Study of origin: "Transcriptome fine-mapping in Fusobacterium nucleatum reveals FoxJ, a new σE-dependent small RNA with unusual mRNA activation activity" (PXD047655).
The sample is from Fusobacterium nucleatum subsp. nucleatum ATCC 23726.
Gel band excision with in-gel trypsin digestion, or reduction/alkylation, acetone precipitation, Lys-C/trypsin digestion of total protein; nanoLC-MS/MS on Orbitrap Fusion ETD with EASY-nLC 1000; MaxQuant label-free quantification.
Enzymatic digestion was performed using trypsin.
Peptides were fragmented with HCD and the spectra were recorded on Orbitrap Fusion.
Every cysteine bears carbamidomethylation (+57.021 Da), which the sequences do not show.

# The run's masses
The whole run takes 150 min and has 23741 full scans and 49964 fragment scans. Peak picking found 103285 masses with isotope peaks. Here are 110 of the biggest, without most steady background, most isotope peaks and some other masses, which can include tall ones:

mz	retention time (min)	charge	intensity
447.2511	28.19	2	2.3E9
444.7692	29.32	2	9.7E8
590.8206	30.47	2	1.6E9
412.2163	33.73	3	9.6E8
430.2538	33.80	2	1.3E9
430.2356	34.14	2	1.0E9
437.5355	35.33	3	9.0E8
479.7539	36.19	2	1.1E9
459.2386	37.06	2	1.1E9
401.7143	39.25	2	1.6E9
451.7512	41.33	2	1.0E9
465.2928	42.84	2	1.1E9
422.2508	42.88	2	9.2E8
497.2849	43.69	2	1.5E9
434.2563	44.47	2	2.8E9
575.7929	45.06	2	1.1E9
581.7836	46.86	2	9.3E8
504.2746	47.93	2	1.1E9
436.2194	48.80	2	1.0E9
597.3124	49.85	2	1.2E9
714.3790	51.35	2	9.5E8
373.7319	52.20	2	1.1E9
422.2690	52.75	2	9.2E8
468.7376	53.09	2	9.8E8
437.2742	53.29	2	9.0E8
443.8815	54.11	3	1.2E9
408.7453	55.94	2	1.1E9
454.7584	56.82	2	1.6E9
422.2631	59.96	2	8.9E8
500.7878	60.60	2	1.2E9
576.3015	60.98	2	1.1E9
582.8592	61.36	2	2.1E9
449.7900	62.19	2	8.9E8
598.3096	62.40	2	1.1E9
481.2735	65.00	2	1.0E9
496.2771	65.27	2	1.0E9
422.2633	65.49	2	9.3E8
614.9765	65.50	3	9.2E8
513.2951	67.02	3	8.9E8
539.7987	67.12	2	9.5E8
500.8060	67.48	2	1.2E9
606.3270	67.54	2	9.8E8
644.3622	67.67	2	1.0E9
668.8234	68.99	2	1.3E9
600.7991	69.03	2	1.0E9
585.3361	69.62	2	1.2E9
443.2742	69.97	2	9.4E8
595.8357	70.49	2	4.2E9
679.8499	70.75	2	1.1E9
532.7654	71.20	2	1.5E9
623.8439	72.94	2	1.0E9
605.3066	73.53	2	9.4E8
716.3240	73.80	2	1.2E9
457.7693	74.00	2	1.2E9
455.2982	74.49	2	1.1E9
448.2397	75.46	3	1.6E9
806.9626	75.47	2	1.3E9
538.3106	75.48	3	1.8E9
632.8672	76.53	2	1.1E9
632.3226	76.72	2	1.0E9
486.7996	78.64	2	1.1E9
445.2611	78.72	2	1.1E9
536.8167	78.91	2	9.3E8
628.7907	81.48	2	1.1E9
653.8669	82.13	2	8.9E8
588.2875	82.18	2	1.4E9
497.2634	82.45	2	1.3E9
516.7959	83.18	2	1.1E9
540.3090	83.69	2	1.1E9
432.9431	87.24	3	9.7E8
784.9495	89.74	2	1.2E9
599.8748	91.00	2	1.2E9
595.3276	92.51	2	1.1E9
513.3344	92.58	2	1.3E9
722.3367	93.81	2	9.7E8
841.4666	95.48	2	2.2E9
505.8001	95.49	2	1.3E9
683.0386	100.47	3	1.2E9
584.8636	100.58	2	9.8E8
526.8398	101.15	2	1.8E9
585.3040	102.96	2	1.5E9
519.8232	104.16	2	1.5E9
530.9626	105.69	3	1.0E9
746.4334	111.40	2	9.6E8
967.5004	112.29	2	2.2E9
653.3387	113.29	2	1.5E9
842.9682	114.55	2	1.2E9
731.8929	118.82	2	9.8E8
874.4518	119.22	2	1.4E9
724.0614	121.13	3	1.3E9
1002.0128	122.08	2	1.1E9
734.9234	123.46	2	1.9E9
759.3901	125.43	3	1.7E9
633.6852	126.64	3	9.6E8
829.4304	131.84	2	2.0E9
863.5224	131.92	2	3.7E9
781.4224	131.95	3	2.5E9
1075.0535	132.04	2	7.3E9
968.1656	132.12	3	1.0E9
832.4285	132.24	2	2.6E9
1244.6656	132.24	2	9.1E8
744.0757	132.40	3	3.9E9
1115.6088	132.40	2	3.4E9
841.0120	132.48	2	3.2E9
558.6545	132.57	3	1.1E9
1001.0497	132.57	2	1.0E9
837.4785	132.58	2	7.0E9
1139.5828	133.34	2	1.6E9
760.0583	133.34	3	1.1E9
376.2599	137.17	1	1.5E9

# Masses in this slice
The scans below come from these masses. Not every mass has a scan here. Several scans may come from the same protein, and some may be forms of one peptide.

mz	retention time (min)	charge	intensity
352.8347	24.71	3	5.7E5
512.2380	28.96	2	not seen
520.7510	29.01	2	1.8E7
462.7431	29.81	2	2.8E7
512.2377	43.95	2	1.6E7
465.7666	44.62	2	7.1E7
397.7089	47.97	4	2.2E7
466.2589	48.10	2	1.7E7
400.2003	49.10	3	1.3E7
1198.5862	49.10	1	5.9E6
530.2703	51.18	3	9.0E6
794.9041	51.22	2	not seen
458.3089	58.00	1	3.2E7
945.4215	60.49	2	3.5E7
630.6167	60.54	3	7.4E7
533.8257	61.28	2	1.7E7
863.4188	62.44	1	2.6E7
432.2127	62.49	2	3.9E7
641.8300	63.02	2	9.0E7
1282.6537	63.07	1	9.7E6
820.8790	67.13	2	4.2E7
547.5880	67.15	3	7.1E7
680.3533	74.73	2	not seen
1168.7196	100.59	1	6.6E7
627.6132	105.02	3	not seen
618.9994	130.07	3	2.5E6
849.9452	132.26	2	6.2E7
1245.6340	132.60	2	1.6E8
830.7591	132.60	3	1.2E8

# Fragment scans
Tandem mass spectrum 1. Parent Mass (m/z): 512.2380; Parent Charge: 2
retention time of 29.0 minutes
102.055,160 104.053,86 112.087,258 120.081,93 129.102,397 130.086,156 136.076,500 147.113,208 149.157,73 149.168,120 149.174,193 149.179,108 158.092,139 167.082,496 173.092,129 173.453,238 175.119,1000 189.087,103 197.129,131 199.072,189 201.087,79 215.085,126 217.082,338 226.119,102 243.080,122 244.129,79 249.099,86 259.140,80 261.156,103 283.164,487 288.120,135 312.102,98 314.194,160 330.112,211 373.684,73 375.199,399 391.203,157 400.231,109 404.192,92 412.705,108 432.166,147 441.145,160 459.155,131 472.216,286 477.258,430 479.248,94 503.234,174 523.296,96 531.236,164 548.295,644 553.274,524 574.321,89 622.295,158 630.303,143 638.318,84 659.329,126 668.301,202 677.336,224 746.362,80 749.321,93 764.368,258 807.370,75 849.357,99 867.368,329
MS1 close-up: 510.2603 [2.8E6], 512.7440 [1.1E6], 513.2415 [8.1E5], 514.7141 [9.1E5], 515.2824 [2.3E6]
Top hit: [Gln->pyro-Glu]-QMSEAYRR 95%
Protein: Isoleucine--tRNA ligase (ileS, Q8RH47)
Peak labels:
- Imm-E, 102.055
- Imm-M, 104.053
- Imm-R-NH3, 112.087
- Imm-Y, 136.076
- y1-NH3, 158.092
- internal EA-CO, 173.092
- y1, 175.119
- internal SE-CO, 189.087
- internal SE-H2O, 199.072
- internal EA, 201.087
- a2, 215.085
- internal SE, 217.082
- b2, 243.080
- y4++, 283.164
- internal SEA, 288.120
- b3-H2O, 312.102
- y2-NH3, 314.194
- b3, 330.112
- y6++, 391.203
- b4-H2O, 441.145
- b4, 459.155
- y3-NH3, 477.258
- precursor-H2O++, 503.234
- y4-NH3, 548.295
- y5-NH3, 677.336
- y6-NH3, 764.368
- b7, 849.357

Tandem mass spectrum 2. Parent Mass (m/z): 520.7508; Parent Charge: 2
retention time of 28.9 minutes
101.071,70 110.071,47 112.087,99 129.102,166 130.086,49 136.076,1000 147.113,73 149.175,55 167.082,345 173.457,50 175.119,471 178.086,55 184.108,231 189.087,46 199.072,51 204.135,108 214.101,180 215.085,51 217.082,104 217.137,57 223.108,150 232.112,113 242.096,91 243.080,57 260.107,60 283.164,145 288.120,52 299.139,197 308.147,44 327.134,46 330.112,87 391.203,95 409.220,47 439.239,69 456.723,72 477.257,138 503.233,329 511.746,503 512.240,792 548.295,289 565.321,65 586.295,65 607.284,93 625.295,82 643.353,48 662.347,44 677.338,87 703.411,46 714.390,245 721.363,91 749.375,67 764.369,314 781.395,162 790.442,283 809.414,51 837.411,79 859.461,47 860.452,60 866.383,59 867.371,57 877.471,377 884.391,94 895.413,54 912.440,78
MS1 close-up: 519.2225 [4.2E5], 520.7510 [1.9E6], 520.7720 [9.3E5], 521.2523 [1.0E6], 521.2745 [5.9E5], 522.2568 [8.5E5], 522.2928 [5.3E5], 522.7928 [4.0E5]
Compared with scan 1, the neutral mass is about 17.03 Da heavier. Recurring here: that scan's y1, y4++ and y6++. Moved by the same mass: scan 1's b2 to 260.107, b7 to 866.383.
Top hit: QMSEAYRR 90%
Protein: Isoleucine--tRNA ligase (ileS, Q8RH47)
Peak labels:
- a1, 101.071
- Imm-R-NH3, 112.087
- Imm-Y, 136.076
- y1, 175.119
- internal SE-CO, 189.087
- internal SE-H2O, 199.072
- internal SE, 217.082
- a2, 232.112
- b2-H2O, 242.096
- b2-NH3, 243.080
- b2, 260.107
- y4++, 283.164
- internal SEA, 288.120
- b3-NH3, 330.112
- y6++, 391.203
- y7++, 456.723
- y3-NH3, 477.257
- precursor-H2O++, 511.746
- precursor-NH3++, 512.240
- y4-NH3, 548.295
- y4, 565.321
- y5-NH3, 677.338
- y6-NH3, 764.369
- y6, 781.395
- b7, 866.383
- y7-NH3, 895.413
- y7, 912.440

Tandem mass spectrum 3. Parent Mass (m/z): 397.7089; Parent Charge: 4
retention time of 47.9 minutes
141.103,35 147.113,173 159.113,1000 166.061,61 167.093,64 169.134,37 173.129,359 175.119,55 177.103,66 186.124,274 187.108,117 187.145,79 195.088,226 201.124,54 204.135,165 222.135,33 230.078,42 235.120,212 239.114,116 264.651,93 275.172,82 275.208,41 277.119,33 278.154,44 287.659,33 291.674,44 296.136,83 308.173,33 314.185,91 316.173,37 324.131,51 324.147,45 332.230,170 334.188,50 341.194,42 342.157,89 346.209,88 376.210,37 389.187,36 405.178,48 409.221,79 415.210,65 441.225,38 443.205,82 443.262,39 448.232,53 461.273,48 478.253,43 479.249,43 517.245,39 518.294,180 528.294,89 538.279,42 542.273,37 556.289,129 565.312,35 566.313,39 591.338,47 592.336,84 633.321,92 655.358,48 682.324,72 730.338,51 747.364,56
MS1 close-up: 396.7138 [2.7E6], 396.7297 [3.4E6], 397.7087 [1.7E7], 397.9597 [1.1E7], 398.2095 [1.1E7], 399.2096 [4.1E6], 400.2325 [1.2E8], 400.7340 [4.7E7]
Top hit: SVLTHGFVNDGEGKK 99%
Protein: Isoleucine--tRNA ligase (ileS, Q8RH47)
Peak labels:
- y1, 147.113
- a2, 159.113
- b2, 187.108
- y4-H2O++, 222.135
- y2, 275.208
- internal THG, 296.136
- y3, 332.230
- internal HGF, 342.157
- internal LTHG, 409.221
- y8-NH3++, 415.210
- internal HGFV, 441.225
- internal THGF, 443.205
- y4-H2O, 443.262
- y4, 461.273
- b9++, 478.253
- y5, 518.294
- y6, 633.321
- y7-NH3, 730.338
- y7, 747.364

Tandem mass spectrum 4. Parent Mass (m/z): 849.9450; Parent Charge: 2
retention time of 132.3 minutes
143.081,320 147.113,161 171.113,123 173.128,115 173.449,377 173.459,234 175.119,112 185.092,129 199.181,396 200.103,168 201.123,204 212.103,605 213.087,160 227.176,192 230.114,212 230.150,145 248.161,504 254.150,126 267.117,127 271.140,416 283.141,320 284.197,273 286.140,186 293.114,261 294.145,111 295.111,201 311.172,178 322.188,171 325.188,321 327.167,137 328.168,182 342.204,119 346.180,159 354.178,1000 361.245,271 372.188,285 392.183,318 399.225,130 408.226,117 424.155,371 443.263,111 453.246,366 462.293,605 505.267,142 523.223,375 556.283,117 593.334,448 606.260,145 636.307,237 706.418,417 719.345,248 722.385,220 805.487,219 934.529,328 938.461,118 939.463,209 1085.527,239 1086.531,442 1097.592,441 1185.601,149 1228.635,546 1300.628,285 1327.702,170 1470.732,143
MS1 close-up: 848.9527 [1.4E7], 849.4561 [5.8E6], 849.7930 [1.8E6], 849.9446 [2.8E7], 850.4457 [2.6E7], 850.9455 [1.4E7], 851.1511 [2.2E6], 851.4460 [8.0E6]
Top hit: AAQTVMYEVLMTLTK 99%
Protein: Isoleucine--tRNA ligase (ileS, Q8RH47)
Peak labels:
- b2, 143.081
- y1, 147.113
- y2-H2O, 230.150
- y2, 248.161
- b3, 271.140
- internal LMT-H2O, 328.168
- internal EVL, 342.204
- internal LMT, 346.180
- b4-H2O, 354.178
- y3, 361.245
- b4, 372.188
- internal YEV, 392.183
- internal MYE, 424.155
- b5-H2O, 453.246
- y4, 462.293
- internal YEVL, 505.267
- internal VMYE, 523.223
- y5, 593.334
- y6, 706.418
- y7, 805.487
- y8, 934.529
- y9, 1097.592
- y10, 1228.635
- y11, 1327.702

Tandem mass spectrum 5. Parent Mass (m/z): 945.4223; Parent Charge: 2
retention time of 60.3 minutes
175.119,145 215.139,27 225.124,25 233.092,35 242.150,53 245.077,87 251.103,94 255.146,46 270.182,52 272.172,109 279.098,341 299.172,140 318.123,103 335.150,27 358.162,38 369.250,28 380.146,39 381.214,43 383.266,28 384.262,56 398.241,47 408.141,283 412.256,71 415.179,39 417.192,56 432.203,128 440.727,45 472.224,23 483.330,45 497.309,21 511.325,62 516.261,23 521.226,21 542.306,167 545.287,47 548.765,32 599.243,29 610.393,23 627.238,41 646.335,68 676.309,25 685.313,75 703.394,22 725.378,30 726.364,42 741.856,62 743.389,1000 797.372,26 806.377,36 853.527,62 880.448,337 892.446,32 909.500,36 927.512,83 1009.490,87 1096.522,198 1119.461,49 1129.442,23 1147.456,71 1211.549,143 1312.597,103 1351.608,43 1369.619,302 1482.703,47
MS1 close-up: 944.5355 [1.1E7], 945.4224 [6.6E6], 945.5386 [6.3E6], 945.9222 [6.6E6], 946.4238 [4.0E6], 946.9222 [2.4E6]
Top hit: YDELGTDSEHPTLCPR 99%
Protein: Isoleucine--tRNA ligase (ileS, Q8RH47)
Peak labels:
- y1, 175.119
- internal TL, 215.139
- internal DE, 245.077
- a2, 251.103
- y2-NH3, 255.146
- y2, 272.172
- b2, 279.098
- internal DEL, 358.162
- a3, 380.146
- b3, 408.141
- y3-NH3, 415.179
- y3, 432.203
- internal PTLC, 472.224
- b4, 521.226
- y4, 545.287
- y9++, 548.765
- y5, 646.335
- y12-H2O++, 676.309
- y12++, 685.313
- y6-H2O, 725.378
- y6-NH3, 726.364
- y13++, 741.856
- y6, 743.389
- y14-H2O++, 797.372
- y14++, 806.377
- y7, 880.448
- y8, 1009.490
- y9, 1096.522
- a10, 1119.461
- b10-H2O, 1129.442
- b10, 1147.456
- y10, 1211.549
- y11, 1312.597
- y12-H2O, 1351.608
- y12, 1369.619
- y13, 1482.703

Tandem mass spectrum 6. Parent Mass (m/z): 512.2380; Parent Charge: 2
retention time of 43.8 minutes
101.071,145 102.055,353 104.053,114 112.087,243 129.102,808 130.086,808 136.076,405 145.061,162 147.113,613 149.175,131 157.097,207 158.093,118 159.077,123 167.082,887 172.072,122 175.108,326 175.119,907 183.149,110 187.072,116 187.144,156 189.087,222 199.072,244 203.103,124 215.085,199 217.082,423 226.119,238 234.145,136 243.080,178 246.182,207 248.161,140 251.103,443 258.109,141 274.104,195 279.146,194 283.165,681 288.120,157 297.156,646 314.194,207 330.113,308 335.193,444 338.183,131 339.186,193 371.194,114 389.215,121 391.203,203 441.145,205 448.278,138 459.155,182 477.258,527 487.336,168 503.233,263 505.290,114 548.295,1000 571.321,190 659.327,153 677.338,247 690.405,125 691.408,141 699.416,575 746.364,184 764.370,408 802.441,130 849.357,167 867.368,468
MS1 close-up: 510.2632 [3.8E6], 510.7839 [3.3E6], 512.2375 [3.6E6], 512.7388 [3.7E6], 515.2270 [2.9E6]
Same precursor as scan 1, but 15 min later. Shared peaks include scan 1's b2, b3, b4, b7, y1, y4++ and y6++.
Top hit: [Gln->pyro-Glu]-QMSEAYRR 95%
Protein: Isoleucine--tRNA ligase (ileS, Q8RH47)
Peak labels:
- Imm-Q, 101.071
- Imm-E, 102.055
- Imm-M, 104.053
- Imm-R-NH3, 112.087
- Imm-Y, 136.076
- y1-NH3, 158.093
- y1, 175.119
- a2, 215.085
- b2, 243.080
- y4++, 283.165
- internal SEA, 288.120
- y2-NH3, 314.194
- b3, 330.113
- y6++, 391.203
- b4-H2O, 441.145
- b4, 459.155
- y3-NH3, 477.258
- precursor-H2O++, 503.233
- y4-NH3, 548.295
- y5-NH3, 677.338
- y6-NH3, 764.370
- b7, 849.357

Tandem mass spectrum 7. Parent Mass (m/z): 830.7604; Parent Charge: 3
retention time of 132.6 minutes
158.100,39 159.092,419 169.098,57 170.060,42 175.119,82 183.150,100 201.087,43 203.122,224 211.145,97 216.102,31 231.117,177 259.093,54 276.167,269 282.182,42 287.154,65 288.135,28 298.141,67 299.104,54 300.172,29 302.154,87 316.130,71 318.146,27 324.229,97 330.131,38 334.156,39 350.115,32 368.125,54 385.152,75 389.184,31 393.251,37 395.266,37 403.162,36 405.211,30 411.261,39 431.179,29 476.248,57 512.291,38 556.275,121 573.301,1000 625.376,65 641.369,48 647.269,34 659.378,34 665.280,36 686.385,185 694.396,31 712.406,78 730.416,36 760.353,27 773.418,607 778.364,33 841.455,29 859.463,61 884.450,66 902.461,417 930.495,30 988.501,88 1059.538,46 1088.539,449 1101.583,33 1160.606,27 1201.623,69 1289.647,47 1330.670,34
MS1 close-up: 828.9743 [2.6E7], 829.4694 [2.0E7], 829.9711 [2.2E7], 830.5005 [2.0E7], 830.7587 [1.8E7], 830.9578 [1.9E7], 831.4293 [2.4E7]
Top hit: MVAPILSFTAEEIWESLPAETR 50% or MVAPILSFTAEEIWESIPAETR 50%
Protein: Isoleucine--tRNA ligase (ileS, Q8RH47)
Peak labels for the leading candidate:
- Imm-W, 159.092
- internal AP, 169.098
- y1, 175.119
- internal PI-CO, 183.150
- internal AE, 201.087
- a2, 203.122
- internal PI, 211.145
- b2, 231.117
- internal EE, 259.093
- y2, 276.167
- internal API, 282.182
- y5++, 287.154
- internal WE-CO, 288.135
- internal PAE, 298.141
- internal IW, 300.172
- b3, 302.154
- internal WE, 316.130
- internal PIL, 324.229
- internal AEE, 330.131
- internal WES-H2O, 385.152
- internal APIL, 395.266
- internal WES, 403.162
- y3, 405.211
- internal PILS, 411.261
- internal TAEE, 431.179
- y4, 476.248
- b5, 512.291
- y5-NH3, 556.275
- y5, 573.301
- b6, 625.376
- internal PILSFT, 659.378
- y6, 686.385
- b7-H2O, 694.396
- b7, 712.406
- y7, 773.418
- y8-H2O, 884.450
- y8, 902.461
- y9, 1088.539
- b11, 1160.606
- y10, 1201.623
- b12, 1289.647
- y11, 1330.670

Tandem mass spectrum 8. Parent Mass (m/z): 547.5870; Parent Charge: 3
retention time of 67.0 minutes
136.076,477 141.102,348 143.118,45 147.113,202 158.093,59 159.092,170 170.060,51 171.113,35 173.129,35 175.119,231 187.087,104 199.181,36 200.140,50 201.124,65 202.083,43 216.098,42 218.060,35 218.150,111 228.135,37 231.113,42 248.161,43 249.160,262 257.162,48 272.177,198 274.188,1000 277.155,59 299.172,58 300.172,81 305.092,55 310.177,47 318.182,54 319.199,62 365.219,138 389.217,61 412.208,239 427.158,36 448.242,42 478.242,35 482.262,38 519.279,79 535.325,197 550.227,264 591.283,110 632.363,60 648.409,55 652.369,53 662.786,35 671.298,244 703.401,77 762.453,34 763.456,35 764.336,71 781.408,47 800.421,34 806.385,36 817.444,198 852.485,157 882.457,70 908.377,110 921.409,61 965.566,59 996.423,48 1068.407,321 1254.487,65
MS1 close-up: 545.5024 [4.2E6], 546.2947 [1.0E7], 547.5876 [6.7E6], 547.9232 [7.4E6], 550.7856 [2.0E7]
Top hit: LWCGSVDYRDDVR 99%
Protein: Isoleucine--tRNA ligase (ileS, Q8RH47)
Peak labels:
- Imm-Y, 136.076
- y1-NH3, 158.093
- Imm-W, 159.092
- y1, 175.119
- internal CG, 218.060
- y2-NH3, 257.162
- a2, 272.177
- y2, 274.188
- b2, 300.172
- internal CGS, 305.092
- y3, 389.217
- y6++, 412.208
- internal DYRD, 550.227
- y10++, 591.283
- y11-NH3++, 662.786
- y11++, 671.298
- y12++, 764.336
- y6-NH3, 806.385
- y7-NH3, 921.409
Likely also present: YLNALAEATK, charge 2, m/z 547.30; its peaks: y1 147.113, y2 248.161, b2 277.155, y3 319.199, y4 448.242, y5 519.279, y6 632.363, y7 703.401, y8 817.444

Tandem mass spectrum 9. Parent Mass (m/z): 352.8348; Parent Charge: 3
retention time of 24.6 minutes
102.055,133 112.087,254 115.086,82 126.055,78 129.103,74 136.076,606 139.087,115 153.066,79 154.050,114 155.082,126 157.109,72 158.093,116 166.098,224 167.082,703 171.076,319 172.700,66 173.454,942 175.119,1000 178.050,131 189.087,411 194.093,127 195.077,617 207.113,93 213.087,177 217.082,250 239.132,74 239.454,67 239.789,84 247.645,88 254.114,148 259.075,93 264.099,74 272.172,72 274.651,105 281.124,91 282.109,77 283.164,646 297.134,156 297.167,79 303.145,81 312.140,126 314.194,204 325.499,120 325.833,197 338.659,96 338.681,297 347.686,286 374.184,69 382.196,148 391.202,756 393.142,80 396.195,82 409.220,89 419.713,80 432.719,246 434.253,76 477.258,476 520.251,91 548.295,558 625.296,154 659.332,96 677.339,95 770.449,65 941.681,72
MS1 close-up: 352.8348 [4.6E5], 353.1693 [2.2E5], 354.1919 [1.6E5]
Against scan 2, the neutral mass is about 16.00 Da heavier. Recurring here: scan 2's y1, y4++ and y6++.
Top hit: QM[Oxidation]SEAYRR 99%
Protein: Isoleucine--tRNA ligase (ileS, Q8RH47)
Peak labels:
- Imm-E, 102.055
- Imm-R-NH3, 112.087
- Imm-Y, 136.076
- y1-H2O, 157.109
- y1-NH3, 158.093
- y1, 175.119
- internal SE-CO, 189.087
- internal SE, 217.082
- y3-NH3++, 239.132
- y3++, 247.645
- b2-NH3, 259.075
- y4-NH3++, 274.651
- y4++, 283.164
- y2-NH3, 314.194
- y5-H2O++, 338.681
- y5++, 347.686
- y6-H2O++, 382.196
- y6++, 391.202
- y3-NH3, 477.258
- internal EAYR, 520.251
- y4-NH3, 548.295
- y5-NH3, 677.339

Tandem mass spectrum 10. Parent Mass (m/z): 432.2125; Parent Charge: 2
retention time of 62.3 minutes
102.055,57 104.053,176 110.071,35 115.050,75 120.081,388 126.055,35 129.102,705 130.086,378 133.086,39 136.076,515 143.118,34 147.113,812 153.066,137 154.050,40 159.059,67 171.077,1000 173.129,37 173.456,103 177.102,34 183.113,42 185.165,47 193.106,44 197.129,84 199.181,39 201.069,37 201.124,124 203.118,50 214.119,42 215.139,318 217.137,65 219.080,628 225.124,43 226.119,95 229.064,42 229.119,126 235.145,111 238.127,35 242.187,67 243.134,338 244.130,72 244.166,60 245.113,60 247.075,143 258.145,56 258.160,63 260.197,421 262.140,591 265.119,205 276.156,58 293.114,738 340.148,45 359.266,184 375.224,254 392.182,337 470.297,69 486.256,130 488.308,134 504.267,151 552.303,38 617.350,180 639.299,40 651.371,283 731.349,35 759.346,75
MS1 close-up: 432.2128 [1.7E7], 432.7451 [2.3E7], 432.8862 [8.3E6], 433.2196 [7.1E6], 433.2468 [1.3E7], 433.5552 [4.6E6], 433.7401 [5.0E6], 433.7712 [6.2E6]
Top hit: DMLEIDK 98%
Protein: Isoleucine--tRNA ligase (ileS, Q8RH47)
Peak labels:
- Imm-E, 102.055
- Imm-M, 104.053
- y1-H2O, 129.102
- y1-NH3, 130.086
- y1, 147.113
- a2, 219.080
- b2-H2O, 229.064
- y2-H2O, 244.130
- y2-NH3, 245.113
- b2, 247.075
- y2, 262.140
- y3, 375.224
- y4-H2O, 486.256
- y4, 504.267
- y5, 617.350

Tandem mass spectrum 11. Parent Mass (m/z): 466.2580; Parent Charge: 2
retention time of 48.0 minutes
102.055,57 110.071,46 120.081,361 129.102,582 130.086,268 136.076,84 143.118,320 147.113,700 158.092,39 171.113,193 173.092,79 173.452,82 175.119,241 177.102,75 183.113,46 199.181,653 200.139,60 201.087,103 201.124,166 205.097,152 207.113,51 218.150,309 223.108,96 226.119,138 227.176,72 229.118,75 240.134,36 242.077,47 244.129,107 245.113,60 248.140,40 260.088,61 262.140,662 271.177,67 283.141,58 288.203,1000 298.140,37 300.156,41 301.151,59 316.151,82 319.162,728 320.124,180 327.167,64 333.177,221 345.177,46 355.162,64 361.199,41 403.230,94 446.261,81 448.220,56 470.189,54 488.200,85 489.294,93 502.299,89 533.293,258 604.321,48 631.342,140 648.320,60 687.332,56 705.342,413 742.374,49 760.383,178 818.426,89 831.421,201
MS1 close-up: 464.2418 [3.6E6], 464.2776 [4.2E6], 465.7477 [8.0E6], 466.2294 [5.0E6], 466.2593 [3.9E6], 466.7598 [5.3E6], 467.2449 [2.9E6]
Top hit: IIGN[Deamidated]SLDAK 99%
Protein: Isoleucine--tRNA ligase (ileS, Q8RH47)
Peak labels:
- y1-H2O, 129.102
- y1-NH3, 130.086
- y1, 147.113
- a2, 199.181
- y2-H2O, 200.139
- y2-NH3, 201.124
- y2, 218.150
- b2, 227.176
- internal GN[Deamidated]S-H2O, 242.077
- internal GN[Deamidated]S, 260.088
- internal LDA, 300.156
- y3-NH3, 316.151
- y3, 333.177
- y4, 446.261
- y5, 533.293
- y6, 648.320
- y7-H2O, 687.332
- y7, 705.342
- y8, 818.426

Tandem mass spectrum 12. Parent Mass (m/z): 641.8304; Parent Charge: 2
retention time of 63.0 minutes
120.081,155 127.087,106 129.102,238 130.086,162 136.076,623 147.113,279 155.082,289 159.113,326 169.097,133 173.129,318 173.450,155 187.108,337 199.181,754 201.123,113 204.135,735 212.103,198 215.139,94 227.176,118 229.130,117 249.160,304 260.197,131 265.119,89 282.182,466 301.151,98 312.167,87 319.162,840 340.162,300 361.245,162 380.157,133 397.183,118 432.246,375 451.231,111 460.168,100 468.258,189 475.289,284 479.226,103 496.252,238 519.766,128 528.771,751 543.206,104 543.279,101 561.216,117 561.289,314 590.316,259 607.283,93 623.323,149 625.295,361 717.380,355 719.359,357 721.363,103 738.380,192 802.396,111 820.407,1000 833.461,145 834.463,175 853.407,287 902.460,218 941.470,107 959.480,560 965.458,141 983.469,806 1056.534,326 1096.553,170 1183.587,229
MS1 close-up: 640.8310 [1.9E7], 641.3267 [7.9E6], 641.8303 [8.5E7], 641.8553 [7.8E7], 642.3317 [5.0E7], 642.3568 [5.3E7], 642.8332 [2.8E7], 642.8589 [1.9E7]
Top hit: VSLYTEDNTLK 99%
Protein: Isoleucine--tRNA ligase (ileS, Q8RH47)
Peak labels:
- y1-H2O, 129.102
- y1-NH3, 130.086
- Imm-Y, 136.076
- y1, 147.113
- a2, 159.113
- b2-H2O, 169.097
- b2, 187.108
- y2, 260.197
- b3-H2O, 282.182
- y3, 361.245
- internal TEDN, 460.168
- y4, 475.289
- y5, 590.316
- y6, 719.359
- y7-H2O, 802.396
- y7, 820.407
- y8-H2O, 965.458
- y8, 983.469
- y9, 1096.553
- y10, 1183.587

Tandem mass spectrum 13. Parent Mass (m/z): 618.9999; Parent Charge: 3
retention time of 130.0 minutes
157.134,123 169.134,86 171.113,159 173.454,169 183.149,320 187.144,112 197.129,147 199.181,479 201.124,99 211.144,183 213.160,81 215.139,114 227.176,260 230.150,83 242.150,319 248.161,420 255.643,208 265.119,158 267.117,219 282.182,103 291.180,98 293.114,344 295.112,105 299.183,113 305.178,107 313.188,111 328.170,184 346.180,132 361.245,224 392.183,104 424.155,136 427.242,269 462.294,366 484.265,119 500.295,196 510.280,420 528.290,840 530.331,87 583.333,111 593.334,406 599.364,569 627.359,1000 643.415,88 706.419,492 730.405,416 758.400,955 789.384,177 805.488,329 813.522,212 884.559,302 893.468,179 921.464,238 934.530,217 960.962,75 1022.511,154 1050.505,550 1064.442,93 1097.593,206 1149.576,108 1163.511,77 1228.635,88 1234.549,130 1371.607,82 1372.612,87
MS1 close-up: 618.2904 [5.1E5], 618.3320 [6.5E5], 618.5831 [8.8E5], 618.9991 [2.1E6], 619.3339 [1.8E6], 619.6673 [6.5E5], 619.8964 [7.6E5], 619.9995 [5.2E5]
Relative to scan 4, this peptide measures about 156.10 Da heavier. Shared peaks include that scan's y3, y4, y5, y6, y7, y8, y9 and y10. Moved by the same mass: that scan's b2 to 299.183 (b3 here), b3 to 427.242 (b4 here), b4 to 528.290 (b5 here).
Top hit: RAAQTVMYEVLMTLTK 99%
Protein: Isoleucine--tRNA ligase (ileS, Q8RH47)
Peak labels:
- internal TL-CO, 187.144
- internal TL-H2O, 197.129
- internal TV, 201.124
- internal VL, 213.160
- internal TL, 215.139
- y2-H2O, 230.150
- y2, 248.161
- b5-H2O++, 255.643
- internal YE-CO, 265.119
- internal MY-CO, 267.117
- internal YE, 293.114
- internal MY, 295.112
- b3, 299.183
- b6-H2O++, 305.178
- internal LMT-H2O, 328.170
- internal LMT, 346.180
- y3, 361.245
- internal YEV, 392.183
- internal MYE, 424.155
- b4, 427.242
- y4, 462.294
- a5, 500.295
- b5-H2O, 510.280
- b5, 528.290
- y5, 593.334
- a6, 599.364
- b6, 627.359
- y6, 706.419
- a7, 730.405
- b7, 758.400
- y7, 805.488
- a8, 893.468
- b8, 921.464
- y8, 934.530
- a9, 1022.511
- b9, 1050.505
- y9, 1097.593
- b10, 1149.576
- y10, 1228.635

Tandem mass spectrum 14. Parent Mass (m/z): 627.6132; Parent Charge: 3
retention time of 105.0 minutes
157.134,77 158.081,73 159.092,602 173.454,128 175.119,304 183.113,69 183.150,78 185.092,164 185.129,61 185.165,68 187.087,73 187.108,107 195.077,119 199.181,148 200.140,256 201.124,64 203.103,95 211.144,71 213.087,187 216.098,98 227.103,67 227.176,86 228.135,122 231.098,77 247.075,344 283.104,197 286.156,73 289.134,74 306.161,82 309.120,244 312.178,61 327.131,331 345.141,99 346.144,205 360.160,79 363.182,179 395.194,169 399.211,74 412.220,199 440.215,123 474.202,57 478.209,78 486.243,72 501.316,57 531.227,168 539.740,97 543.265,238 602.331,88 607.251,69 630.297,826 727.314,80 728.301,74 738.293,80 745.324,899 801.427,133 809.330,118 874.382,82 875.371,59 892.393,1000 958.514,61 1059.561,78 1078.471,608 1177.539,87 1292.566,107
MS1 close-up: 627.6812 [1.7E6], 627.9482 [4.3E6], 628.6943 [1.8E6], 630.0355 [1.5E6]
Top hit: ETNIMDVWFDSGSSHR 99%
Protein: Isoleucine--tRNA ligase (ileS, Q8RH47)
Peak labels:
- Imm-W, 159.092
- y1, 175.119
- internal NI-CO, 200.140
- a2, 203.103
- b2-H2O, 213.087
- internal TN, 216.098
- internal NI, 228.135
- b2, 231.098
- internal MD, 247.075
- internal VW, 286.156
- y2, 312.178
- b3-H2O, 327.131
- b3, 345.141
- internal MDV, 346.144
- internal IMD, 360.160
- y3, 399.211
- b4-H2O, 440.215
- internal NIMD, 474.202
- y4, 486.243
- y9-NH3++, 531.227
- y9++, 539.740
- y5, 543.265
- y6, 630.297
- y7-H2O, 727.314
- y7-NH3, 728.301
- y7, 745.324
- y8-H2O, 874.382
- y8-NH3, 875.371
- y8, 892.393
- y9, 1078.471
- y10, 1177.539
- y11, 1292.566

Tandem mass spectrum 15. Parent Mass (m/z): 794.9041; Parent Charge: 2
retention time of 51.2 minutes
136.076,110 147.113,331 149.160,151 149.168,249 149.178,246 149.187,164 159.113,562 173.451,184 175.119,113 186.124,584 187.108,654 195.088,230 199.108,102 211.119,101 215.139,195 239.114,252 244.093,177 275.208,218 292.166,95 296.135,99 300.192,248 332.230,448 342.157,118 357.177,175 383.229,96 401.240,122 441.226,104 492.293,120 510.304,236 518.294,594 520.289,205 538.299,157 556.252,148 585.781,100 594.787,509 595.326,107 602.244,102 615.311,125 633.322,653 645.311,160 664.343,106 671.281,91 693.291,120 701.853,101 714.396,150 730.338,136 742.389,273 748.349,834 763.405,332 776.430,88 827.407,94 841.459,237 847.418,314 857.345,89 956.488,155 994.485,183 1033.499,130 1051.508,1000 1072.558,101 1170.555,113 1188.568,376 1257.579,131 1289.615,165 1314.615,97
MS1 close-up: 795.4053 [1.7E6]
Against scan 3, this peptide measures about 0.99 Da heavier. Recurring here: that scan's b2, y1, y2, y3, y5 and y6. Moved by the same mass: scan 3's y7 to 748.349.
Top hit: SVLTHGFVN[Deamidated]DGEGKK 99%
Protein: Isoleucine--tRNA ligase (ileS, Q8RH47)
Peak labels:
- y1, 147.113
- a2, 159.113
- internal GK, 186.124
- b2, 187.108
- internal HG, 195.088
- internal TH-CO, 211.119
- internal LT, 215.139
- internal TH, 239.114
- internal GEG, 244.093
- y2, 275.208
- internal THG, 296.135
- b3, 300.192
- y3, 332.230
- internal HGF, 342.157
- b4-H2O, 383.229
- b4, 401.240
- internal HGFV, 441.226
- a5, 510.304
- y5, 518.294
- b5-H2O, 520.289
- b5, 538.299
- b11-NH3++, 556.252
- y11-H2O++, 585.781
- y11++, 594.787
- b6, 595.326
- y6-H2O, 615.311
- y6, 633.322
- y12++, 645.311
- y13++, 701.853
- a7, 714.396
- y7-H2O, 730.338
- b7, 742.389
- y7, 748.349
- b8, 841.459
- y8, 847.418
- b9, 956.488
- y9, 994.485
- y10-H2O, 1033.499
- y10, 1051.508
- y11-H2O, 1170.555
- y11, 1188.568
- b12, 1257.579
- y12, 1289.615

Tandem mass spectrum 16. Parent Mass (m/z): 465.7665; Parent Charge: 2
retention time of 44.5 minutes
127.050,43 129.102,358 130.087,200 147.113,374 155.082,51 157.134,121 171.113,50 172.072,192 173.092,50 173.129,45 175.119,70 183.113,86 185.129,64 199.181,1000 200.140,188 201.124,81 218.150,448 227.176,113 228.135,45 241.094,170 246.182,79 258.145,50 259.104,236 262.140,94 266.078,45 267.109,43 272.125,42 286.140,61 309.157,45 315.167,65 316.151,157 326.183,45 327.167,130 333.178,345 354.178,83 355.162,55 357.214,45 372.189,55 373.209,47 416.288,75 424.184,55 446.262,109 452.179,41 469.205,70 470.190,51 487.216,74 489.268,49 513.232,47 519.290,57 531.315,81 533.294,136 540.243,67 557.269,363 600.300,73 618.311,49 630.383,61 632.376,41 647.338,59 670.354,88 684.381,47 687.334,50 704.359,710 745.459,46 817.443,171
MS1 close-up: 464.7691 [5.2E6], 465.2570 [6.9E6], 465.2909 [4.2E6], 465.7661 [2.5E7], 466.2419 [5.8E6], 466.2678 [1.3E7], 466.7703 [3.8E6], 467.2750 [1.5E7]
Relative to scan 11, the neutral mass is about 0.98 Da lighter. The peaks in common include scan 11's b2, y1, y2, y3, y4 and y5. Moved by the same mass: scan 11's y6 to 647.338, y7 to 704.359, y8 to 817.443.
Top hit: IIGNSLDAK 99%
Protein: Isoleucine--tRNA ligase (ileS, Q8RH47)
Peak labels:
- y1-H2O, 129.102
- y1-NH3, 130.087
- y1, 147.113
- internal IG, 171.113
- internal GN, 172.072
- a2, 199.181
- y2-H2O, 200.140
- y2-NH3, 201.124
- y2, 218.150
- b2, 227.176
- internal GNS-H2O, 241.094
- y5-H2O++, 258.145
- internal GNS, 259.104
- y3-H2O, 315.167
- y3-NH3, 316.151
- y3, 333.178
- internal IGNS, 372.189
- y4, 446.262
- y5, 533.294
- y6, 647.338
- y7-NH3, 687.334
- y7, 704.359
- y8, 817.443

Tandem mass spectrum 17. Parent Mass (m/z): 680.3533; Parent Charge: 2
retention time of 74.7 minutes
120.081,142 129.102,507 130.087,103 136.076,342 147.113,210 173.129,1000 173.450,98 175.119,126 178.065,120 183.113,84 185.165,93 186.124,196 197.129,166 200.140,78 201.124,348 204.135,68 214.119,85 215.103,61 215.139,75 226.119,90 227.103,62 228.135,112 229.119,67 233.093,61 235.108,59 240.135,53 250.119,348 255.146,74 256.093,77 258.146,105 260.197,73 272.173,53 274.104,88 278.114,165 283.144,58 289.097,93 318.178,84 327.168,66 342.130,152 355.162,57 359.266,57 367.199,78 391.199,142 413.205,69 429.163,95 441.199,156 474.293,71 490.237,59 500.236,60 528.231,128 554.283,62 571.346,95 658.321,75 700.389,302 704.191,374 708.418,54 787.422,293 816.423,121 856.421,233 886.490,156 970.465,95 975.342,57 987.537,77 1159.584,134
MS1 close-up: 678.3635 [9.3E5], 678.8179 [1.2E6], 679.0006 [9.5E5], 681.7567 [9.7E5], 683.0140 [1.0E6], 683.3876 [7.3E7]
Top hit: SLGN[Deamidated]TVSPEDVIK 99%
Protein: Isoleucine--tRNA ligase (ileS, Q8RH47)
Peak labels:
- y1-H2O, 129.102
- y1-NH3, 130.087
- y1, 147.113
- a2, 173.129
- b2-H2O, 183.113
- b2, 201.124
- b3-H2O, 240.135
- internal GN[Deamidated]T-H2O, 256.093
- b3, 258.146
- y2, 260.197
- internal GN[Deamidated]T, 274.104
- internal PED, 342.130
- b4-H2O, 355.162
- y3, 359.266
- internal VSPE, 413.205
- internal SPED, 429.163
- internal PEDV, 441.199
- y4, 474.293
- internal PEDVI, 554.283
- y6, 700.389
- y7, 787.422
- y8, 886.490
- y9, 987.537
- y11, 1159.584

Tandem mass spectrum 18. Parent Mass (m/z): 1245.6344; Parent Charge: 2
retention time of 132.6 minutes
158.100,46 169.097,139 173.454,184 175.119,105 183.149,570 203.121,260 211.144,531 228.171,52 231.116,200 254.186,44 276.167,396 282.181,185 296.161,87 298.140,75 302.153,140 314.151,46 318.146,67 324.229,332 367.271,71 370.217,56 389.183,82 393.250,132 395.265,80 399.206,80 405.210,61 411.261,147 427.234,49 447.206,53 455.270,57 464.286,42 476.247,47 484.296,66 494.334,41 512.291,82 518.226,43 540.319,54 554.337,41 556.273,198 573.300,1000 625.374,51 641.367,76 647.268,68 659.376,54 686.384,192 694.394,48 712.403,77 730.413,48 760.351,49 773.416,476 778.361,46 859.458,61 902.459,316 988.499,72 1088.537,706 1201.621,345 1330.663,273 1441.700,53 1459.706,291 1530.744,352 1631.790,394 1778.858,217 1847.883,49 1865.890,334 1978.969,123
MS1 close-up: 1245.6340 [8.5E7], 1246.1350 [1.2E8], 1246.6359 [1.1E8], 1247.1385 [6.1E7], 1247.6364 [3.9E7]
Top hit: MVAPILSFTAEEIWESLPAETR 50% or MVAPILSFTAEEIWESIPAETR 50%
Protein: Isoleucine--tRNA ligase (ileS, Q8RH47)
Peak labels for the leading candidate:
- internal AP, 169.097
- y1, 175.119
- internal PI-CO, 183.149
- a2, 203.121
- internal PI, 211.144
- b2, 231.116
- y2, 276.167
- internal API, 282.181
- internal PAE, 298.140
- b3, 302.153
- internal PIL, 324.229
- internal APIL, 395.265
- b4, 399.206
- y3, 405.210
- internal PILS, 411.261
- y4, 476.247
- a5, 484.296
- b5, 512.291
- y5-NH3, 556.273
- y5, 573.300
- b6, 625.374
- internal PILSFT, 659.376
- y6, 686.384
- b7-H2O, 694.394
- b7, 712.403
- y7, 773.416
- y8, 902.459
- y9, 1088.537
- y10, 1201.621
- y11, 1330.663
- y12-H2O, 1441.700
- y12, 1459.706
- y13, 1530.744
- y14, 1631.790
- y15, 1778.858
- y16-H2O, 1847.883
- y16, 1865.890
- y17, 1978.969

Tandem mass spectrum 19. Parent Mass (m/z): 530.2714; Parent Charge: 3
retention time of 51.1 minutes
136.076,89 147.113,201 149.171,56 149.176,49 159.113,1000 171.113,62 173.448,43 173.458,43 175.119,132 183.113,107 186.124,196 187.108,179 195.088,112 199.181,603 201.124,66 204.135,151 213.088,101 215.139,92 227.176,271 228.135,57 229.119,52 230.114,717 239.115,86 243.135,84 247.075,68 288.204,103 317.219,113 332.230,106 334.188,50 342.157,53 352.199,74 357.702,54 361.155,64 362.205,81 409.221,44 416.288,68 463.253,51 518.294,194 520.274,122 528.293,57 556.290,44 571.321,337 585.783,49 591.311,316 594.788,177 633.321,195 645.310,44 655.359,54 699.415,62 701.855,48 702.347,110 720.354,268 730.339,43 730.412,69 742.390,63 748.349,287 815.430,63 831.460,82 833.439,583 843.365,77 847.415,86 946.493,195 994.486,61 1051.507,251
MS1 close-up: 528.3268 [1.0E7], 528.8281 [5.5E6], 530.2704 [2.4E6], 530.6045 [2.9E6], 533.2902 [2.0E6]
Same neutral mass as scan 15, in a different charge state and at about the same time. Shared peaks include that scan's y6, y7, y8, y9, y10, y11++, y12++ and y13++.
Top hit: SVLTHGFVN[Deamidated]DGEGKK 95%
Protein: Isoleucine--tRNA ligase (ileS, Q8RH47)
Peak labels:
- y1, 147.113
- a2, 159.113
- b2, 187.108
- y3, 332.230
- internal LTH-H2O, 334.188
- internal HGF, 342.157
- internal LTH, 352.199
- internal LTHG, 409.221
- y5, 518.294
- y11-H2O++, 585.783
- y11++, 594.788
- y6, 633.321
- y12++, 645.310
- y13++, 701.855
- y7-H2O, 730.339
- b7, 742.390
- y7, 748.349
- y8, 847.415
- y9, 994.486
- y10, 1051.507

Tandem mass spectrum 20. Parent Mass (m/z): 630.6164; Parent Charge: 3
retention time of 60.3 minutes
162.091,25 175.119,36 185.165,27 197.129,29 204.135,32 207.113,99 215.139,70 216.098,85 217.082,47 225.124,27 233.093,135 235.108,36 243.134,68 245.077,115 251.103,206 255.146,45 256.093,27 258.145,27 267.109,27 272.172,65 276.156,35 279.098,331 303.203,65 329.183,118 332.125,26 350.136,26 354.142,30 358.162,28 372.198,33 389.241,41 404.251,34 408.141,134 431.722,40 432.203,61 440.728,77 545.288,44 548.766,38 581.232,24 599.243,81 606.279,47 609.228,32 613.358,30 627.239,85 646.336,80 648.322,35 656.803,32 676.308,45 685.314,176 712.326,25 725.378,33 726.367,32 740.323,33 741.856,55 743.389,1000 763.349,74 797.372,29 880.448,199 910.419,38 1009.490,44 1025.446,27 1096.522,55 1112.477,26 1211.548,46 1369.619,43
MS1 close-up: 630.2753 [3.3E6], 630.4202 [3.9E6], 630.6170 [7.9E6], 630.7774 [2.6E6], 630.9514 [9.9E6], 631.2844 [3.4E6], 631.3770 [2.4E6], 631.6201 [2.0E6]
The same neutral mass as scan 5, in a different charge state and at about the same time. The peaks in common include scan 5's y7, y8, y9, y9++, y10, y12, y12++ and y13++.
Top hit: YDELGTDSEHPTLCPR 99%
Protein: Isoleucine--tRNA ligase (ileS, Q8RH47)
Peak labels:
- y1, 175.119
- internal TL-H2O, 197.129
- internal TL, 215.139
- internal TD, 217.082
- internal EL-H2O, 225.124
- internal EL, 243.134
- internal DE, 245.077
- a2, 251.103
- y2-NH3, 255.146
- internal EH, 267.109
- y2, 272.172
- b2, 279.098
- internal SEH, 354.142
- internal DEL, 358.162
- y6++, 372.198
- b3, 408.141
- y7-H2O++, 431.722
- y3, 432.203
- y7++, 440.728
- y4, 545.288
- y9++, 548.766
- y10++, 606.279
- y5, 646.336
- y11++, 656.803
- y12-H2O++, 676.308
- y12++, 685.314
- y6-H2O, 725.378
- y6-NH3, 726.367
- y13++, 741.856
- y6, 743.389
- y14-H2O++, 797.372
- y7, 880.448
- y8, 1009.490
- y9, 1096.522
- y10, 1211.548
- y12, 1369.619

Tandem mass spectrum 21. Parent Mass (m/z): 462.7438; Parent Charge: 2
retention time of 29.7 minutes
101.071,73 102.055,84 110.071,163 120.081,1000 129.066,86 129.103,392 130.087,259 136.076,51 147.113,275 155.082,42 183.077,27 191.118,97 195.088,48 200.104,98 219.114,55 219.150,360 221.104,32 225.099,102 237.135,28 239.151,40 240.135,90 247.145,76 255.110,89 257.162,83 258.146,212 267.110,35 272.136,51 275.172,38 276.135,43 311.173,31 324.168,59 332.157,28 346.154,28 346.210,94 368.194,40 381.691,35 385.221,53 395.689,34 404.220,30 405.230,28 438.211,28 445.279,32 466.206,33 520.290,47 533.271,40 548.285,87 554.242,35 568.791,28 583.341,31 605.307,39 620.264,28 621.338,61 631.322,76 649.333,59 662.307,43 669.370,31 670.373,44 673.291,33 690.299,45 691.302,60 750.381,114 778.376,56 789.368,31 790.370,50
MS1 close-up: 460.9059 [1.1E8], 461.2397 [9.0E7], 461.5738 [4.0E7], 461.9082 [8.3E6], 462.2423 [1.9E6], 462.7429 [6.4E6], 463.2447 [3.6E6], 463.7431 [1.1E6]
Top hit: DRLYTEK 99%
Protein: Isoleucine--tRNA ligase (ileS, Q8RH47)
Peak labels:
- Imm-E, 102.055
- y1-H2O, 129.103
- y1-NH3, 130.087
- Imm-Y, 136.076
- y1, 147.113
- b2-NH3, 255.110
- y2-H2O, 258.146
- b2, 272.136
- b3-NH3, 368.194
- b3, 385.221
- y6++, 405.230
- a4, 520.290
- b4, 548.285
- a5, 621.338
- b5-H2O, 631.322
- b5, 649.333
- a6, 750.381
- b6, 778.376

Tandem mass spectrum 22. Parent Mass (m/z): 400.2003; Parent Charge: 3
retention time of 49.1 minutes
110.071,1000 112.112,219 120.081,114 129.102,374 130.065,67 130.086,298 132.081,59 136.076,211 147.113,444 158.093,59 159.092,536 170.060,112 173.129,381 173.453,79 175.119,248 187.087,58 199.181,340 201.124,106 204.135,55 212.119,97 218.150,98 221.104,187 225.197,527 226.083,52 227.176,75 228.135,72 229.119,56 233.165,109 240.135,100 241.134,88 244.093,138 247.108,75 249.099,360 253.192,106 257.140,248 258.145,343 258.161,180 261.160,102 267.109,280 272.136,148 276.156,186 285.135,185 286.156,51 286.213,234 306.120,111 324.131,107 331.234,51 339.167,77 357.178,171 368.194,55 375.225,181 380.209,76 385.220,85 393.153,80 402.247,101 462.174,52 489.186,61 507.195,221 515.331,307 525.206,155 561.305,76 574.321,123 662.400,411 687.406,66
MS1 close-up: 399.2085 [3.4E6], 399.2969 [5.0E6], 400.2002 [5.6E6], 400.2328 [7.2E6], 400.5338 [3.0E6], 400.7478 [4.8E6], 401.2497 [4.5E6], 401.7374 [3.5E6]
Top hit: EHGSNIWVEK 99%
Protein: Isoleucine--tRNA ligase (ileS, Q8RH47)
Peak labels:
- Imm-H, 110.071
- y1-H2O, 129.102
- y1-NH3, 130.086
- y1, 147.113
- Imm-W, 159.092
- b2-H2O, 249.099
- y2-H2O, 258.145
- b2, 267.109
- y2, 276.156
- b3-H2O, 306.120
- b3, 324.131
- y3, 375.225
- b4-H2O, 393.153
- b5-H2O, 507.195
- b5, 525.206
- y4, 561.305

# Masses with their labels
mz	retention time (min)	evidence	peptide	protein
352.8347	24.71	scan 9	QM[Oxidation]SEAYRR	ileS
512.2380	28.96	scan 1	[Gln->pyro-Glu]-QMSEAYRR	ileS
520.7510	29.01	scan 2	QMSEAYRR	ileS
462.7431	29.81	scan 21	DRLYTEK	ileS
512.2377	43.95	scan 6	[Gln->pyro-Glu]-QMSEAYRR	ileS
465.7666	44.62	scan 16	IIGNSLDAK	ileS
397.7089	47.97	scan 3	SVLTHGFVNDGEGKK	ileS
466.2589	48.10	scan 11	IIGN[Deamidated]SLDAK	ileS
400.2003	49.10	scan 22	EHGSNIWVEK	ileS
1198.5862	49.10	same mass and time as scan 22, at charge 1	EHGSNIWVEK	ileS
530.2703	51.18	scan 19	SVLTHGFVN[Deamidated]DGEGKK	ileS
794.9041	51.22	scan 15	SVLTHGFVN[Deamidated]DGEGKK	ileS
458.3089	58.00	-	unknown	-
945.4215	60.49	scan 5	YDELGTDSEHPTLCPR	ileS
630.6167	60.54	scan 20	YDELGTDSEHPTLCPR	ileS
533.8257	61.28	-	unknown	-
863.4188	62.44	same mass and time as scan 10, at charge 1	DMLEIDK	ileS
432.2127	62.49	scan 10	DMLEIDK	ileS
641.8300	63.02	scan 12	VSLYTEDNTLK	ileS
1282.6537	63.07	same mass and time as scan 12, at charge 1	VSLYTEDNTLK	ileS
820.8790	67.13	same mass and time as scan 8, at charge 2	LWCGSVDYRDDVR	ileS
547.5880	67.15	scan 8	LWCGSVDYRDDVR	ileS
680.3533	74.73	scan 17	SLGN[Deamidated]TVSPEDVIK	ileS
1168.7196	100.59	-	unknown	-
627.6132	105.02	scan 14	ETNIMDVWFDSGSSHR	ileS
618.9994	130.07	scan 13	RAAQTVMYEVLMTLTK	ileS
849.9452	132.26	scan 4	AAQTVMYEVLMTLTK	ileS
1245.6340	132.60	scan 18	MVAPILSFTAEEIWESLPAETR (I or L uncertain)	ileS
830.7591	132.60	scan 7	MVAPILSFTAEEIWESLPAETR (I or L uncertain)	ileS

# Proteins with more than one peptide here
- Scans 1, 2, 3, 4, 5, 6, 7, 8, 9, 10, 11, 12, 13, 14, 15, 16, 17, 18, 19, 20, 21 and 22: 14 peptides of Isoleucine--tRNA ligase (ileS, Q8RH47). These scans cover residues 499-508, 532-547, 592-606, 610-622, 631-643, 651-658, 684-690, 737-743, 750-787, 837-856 and 912-927 of its 933 residues.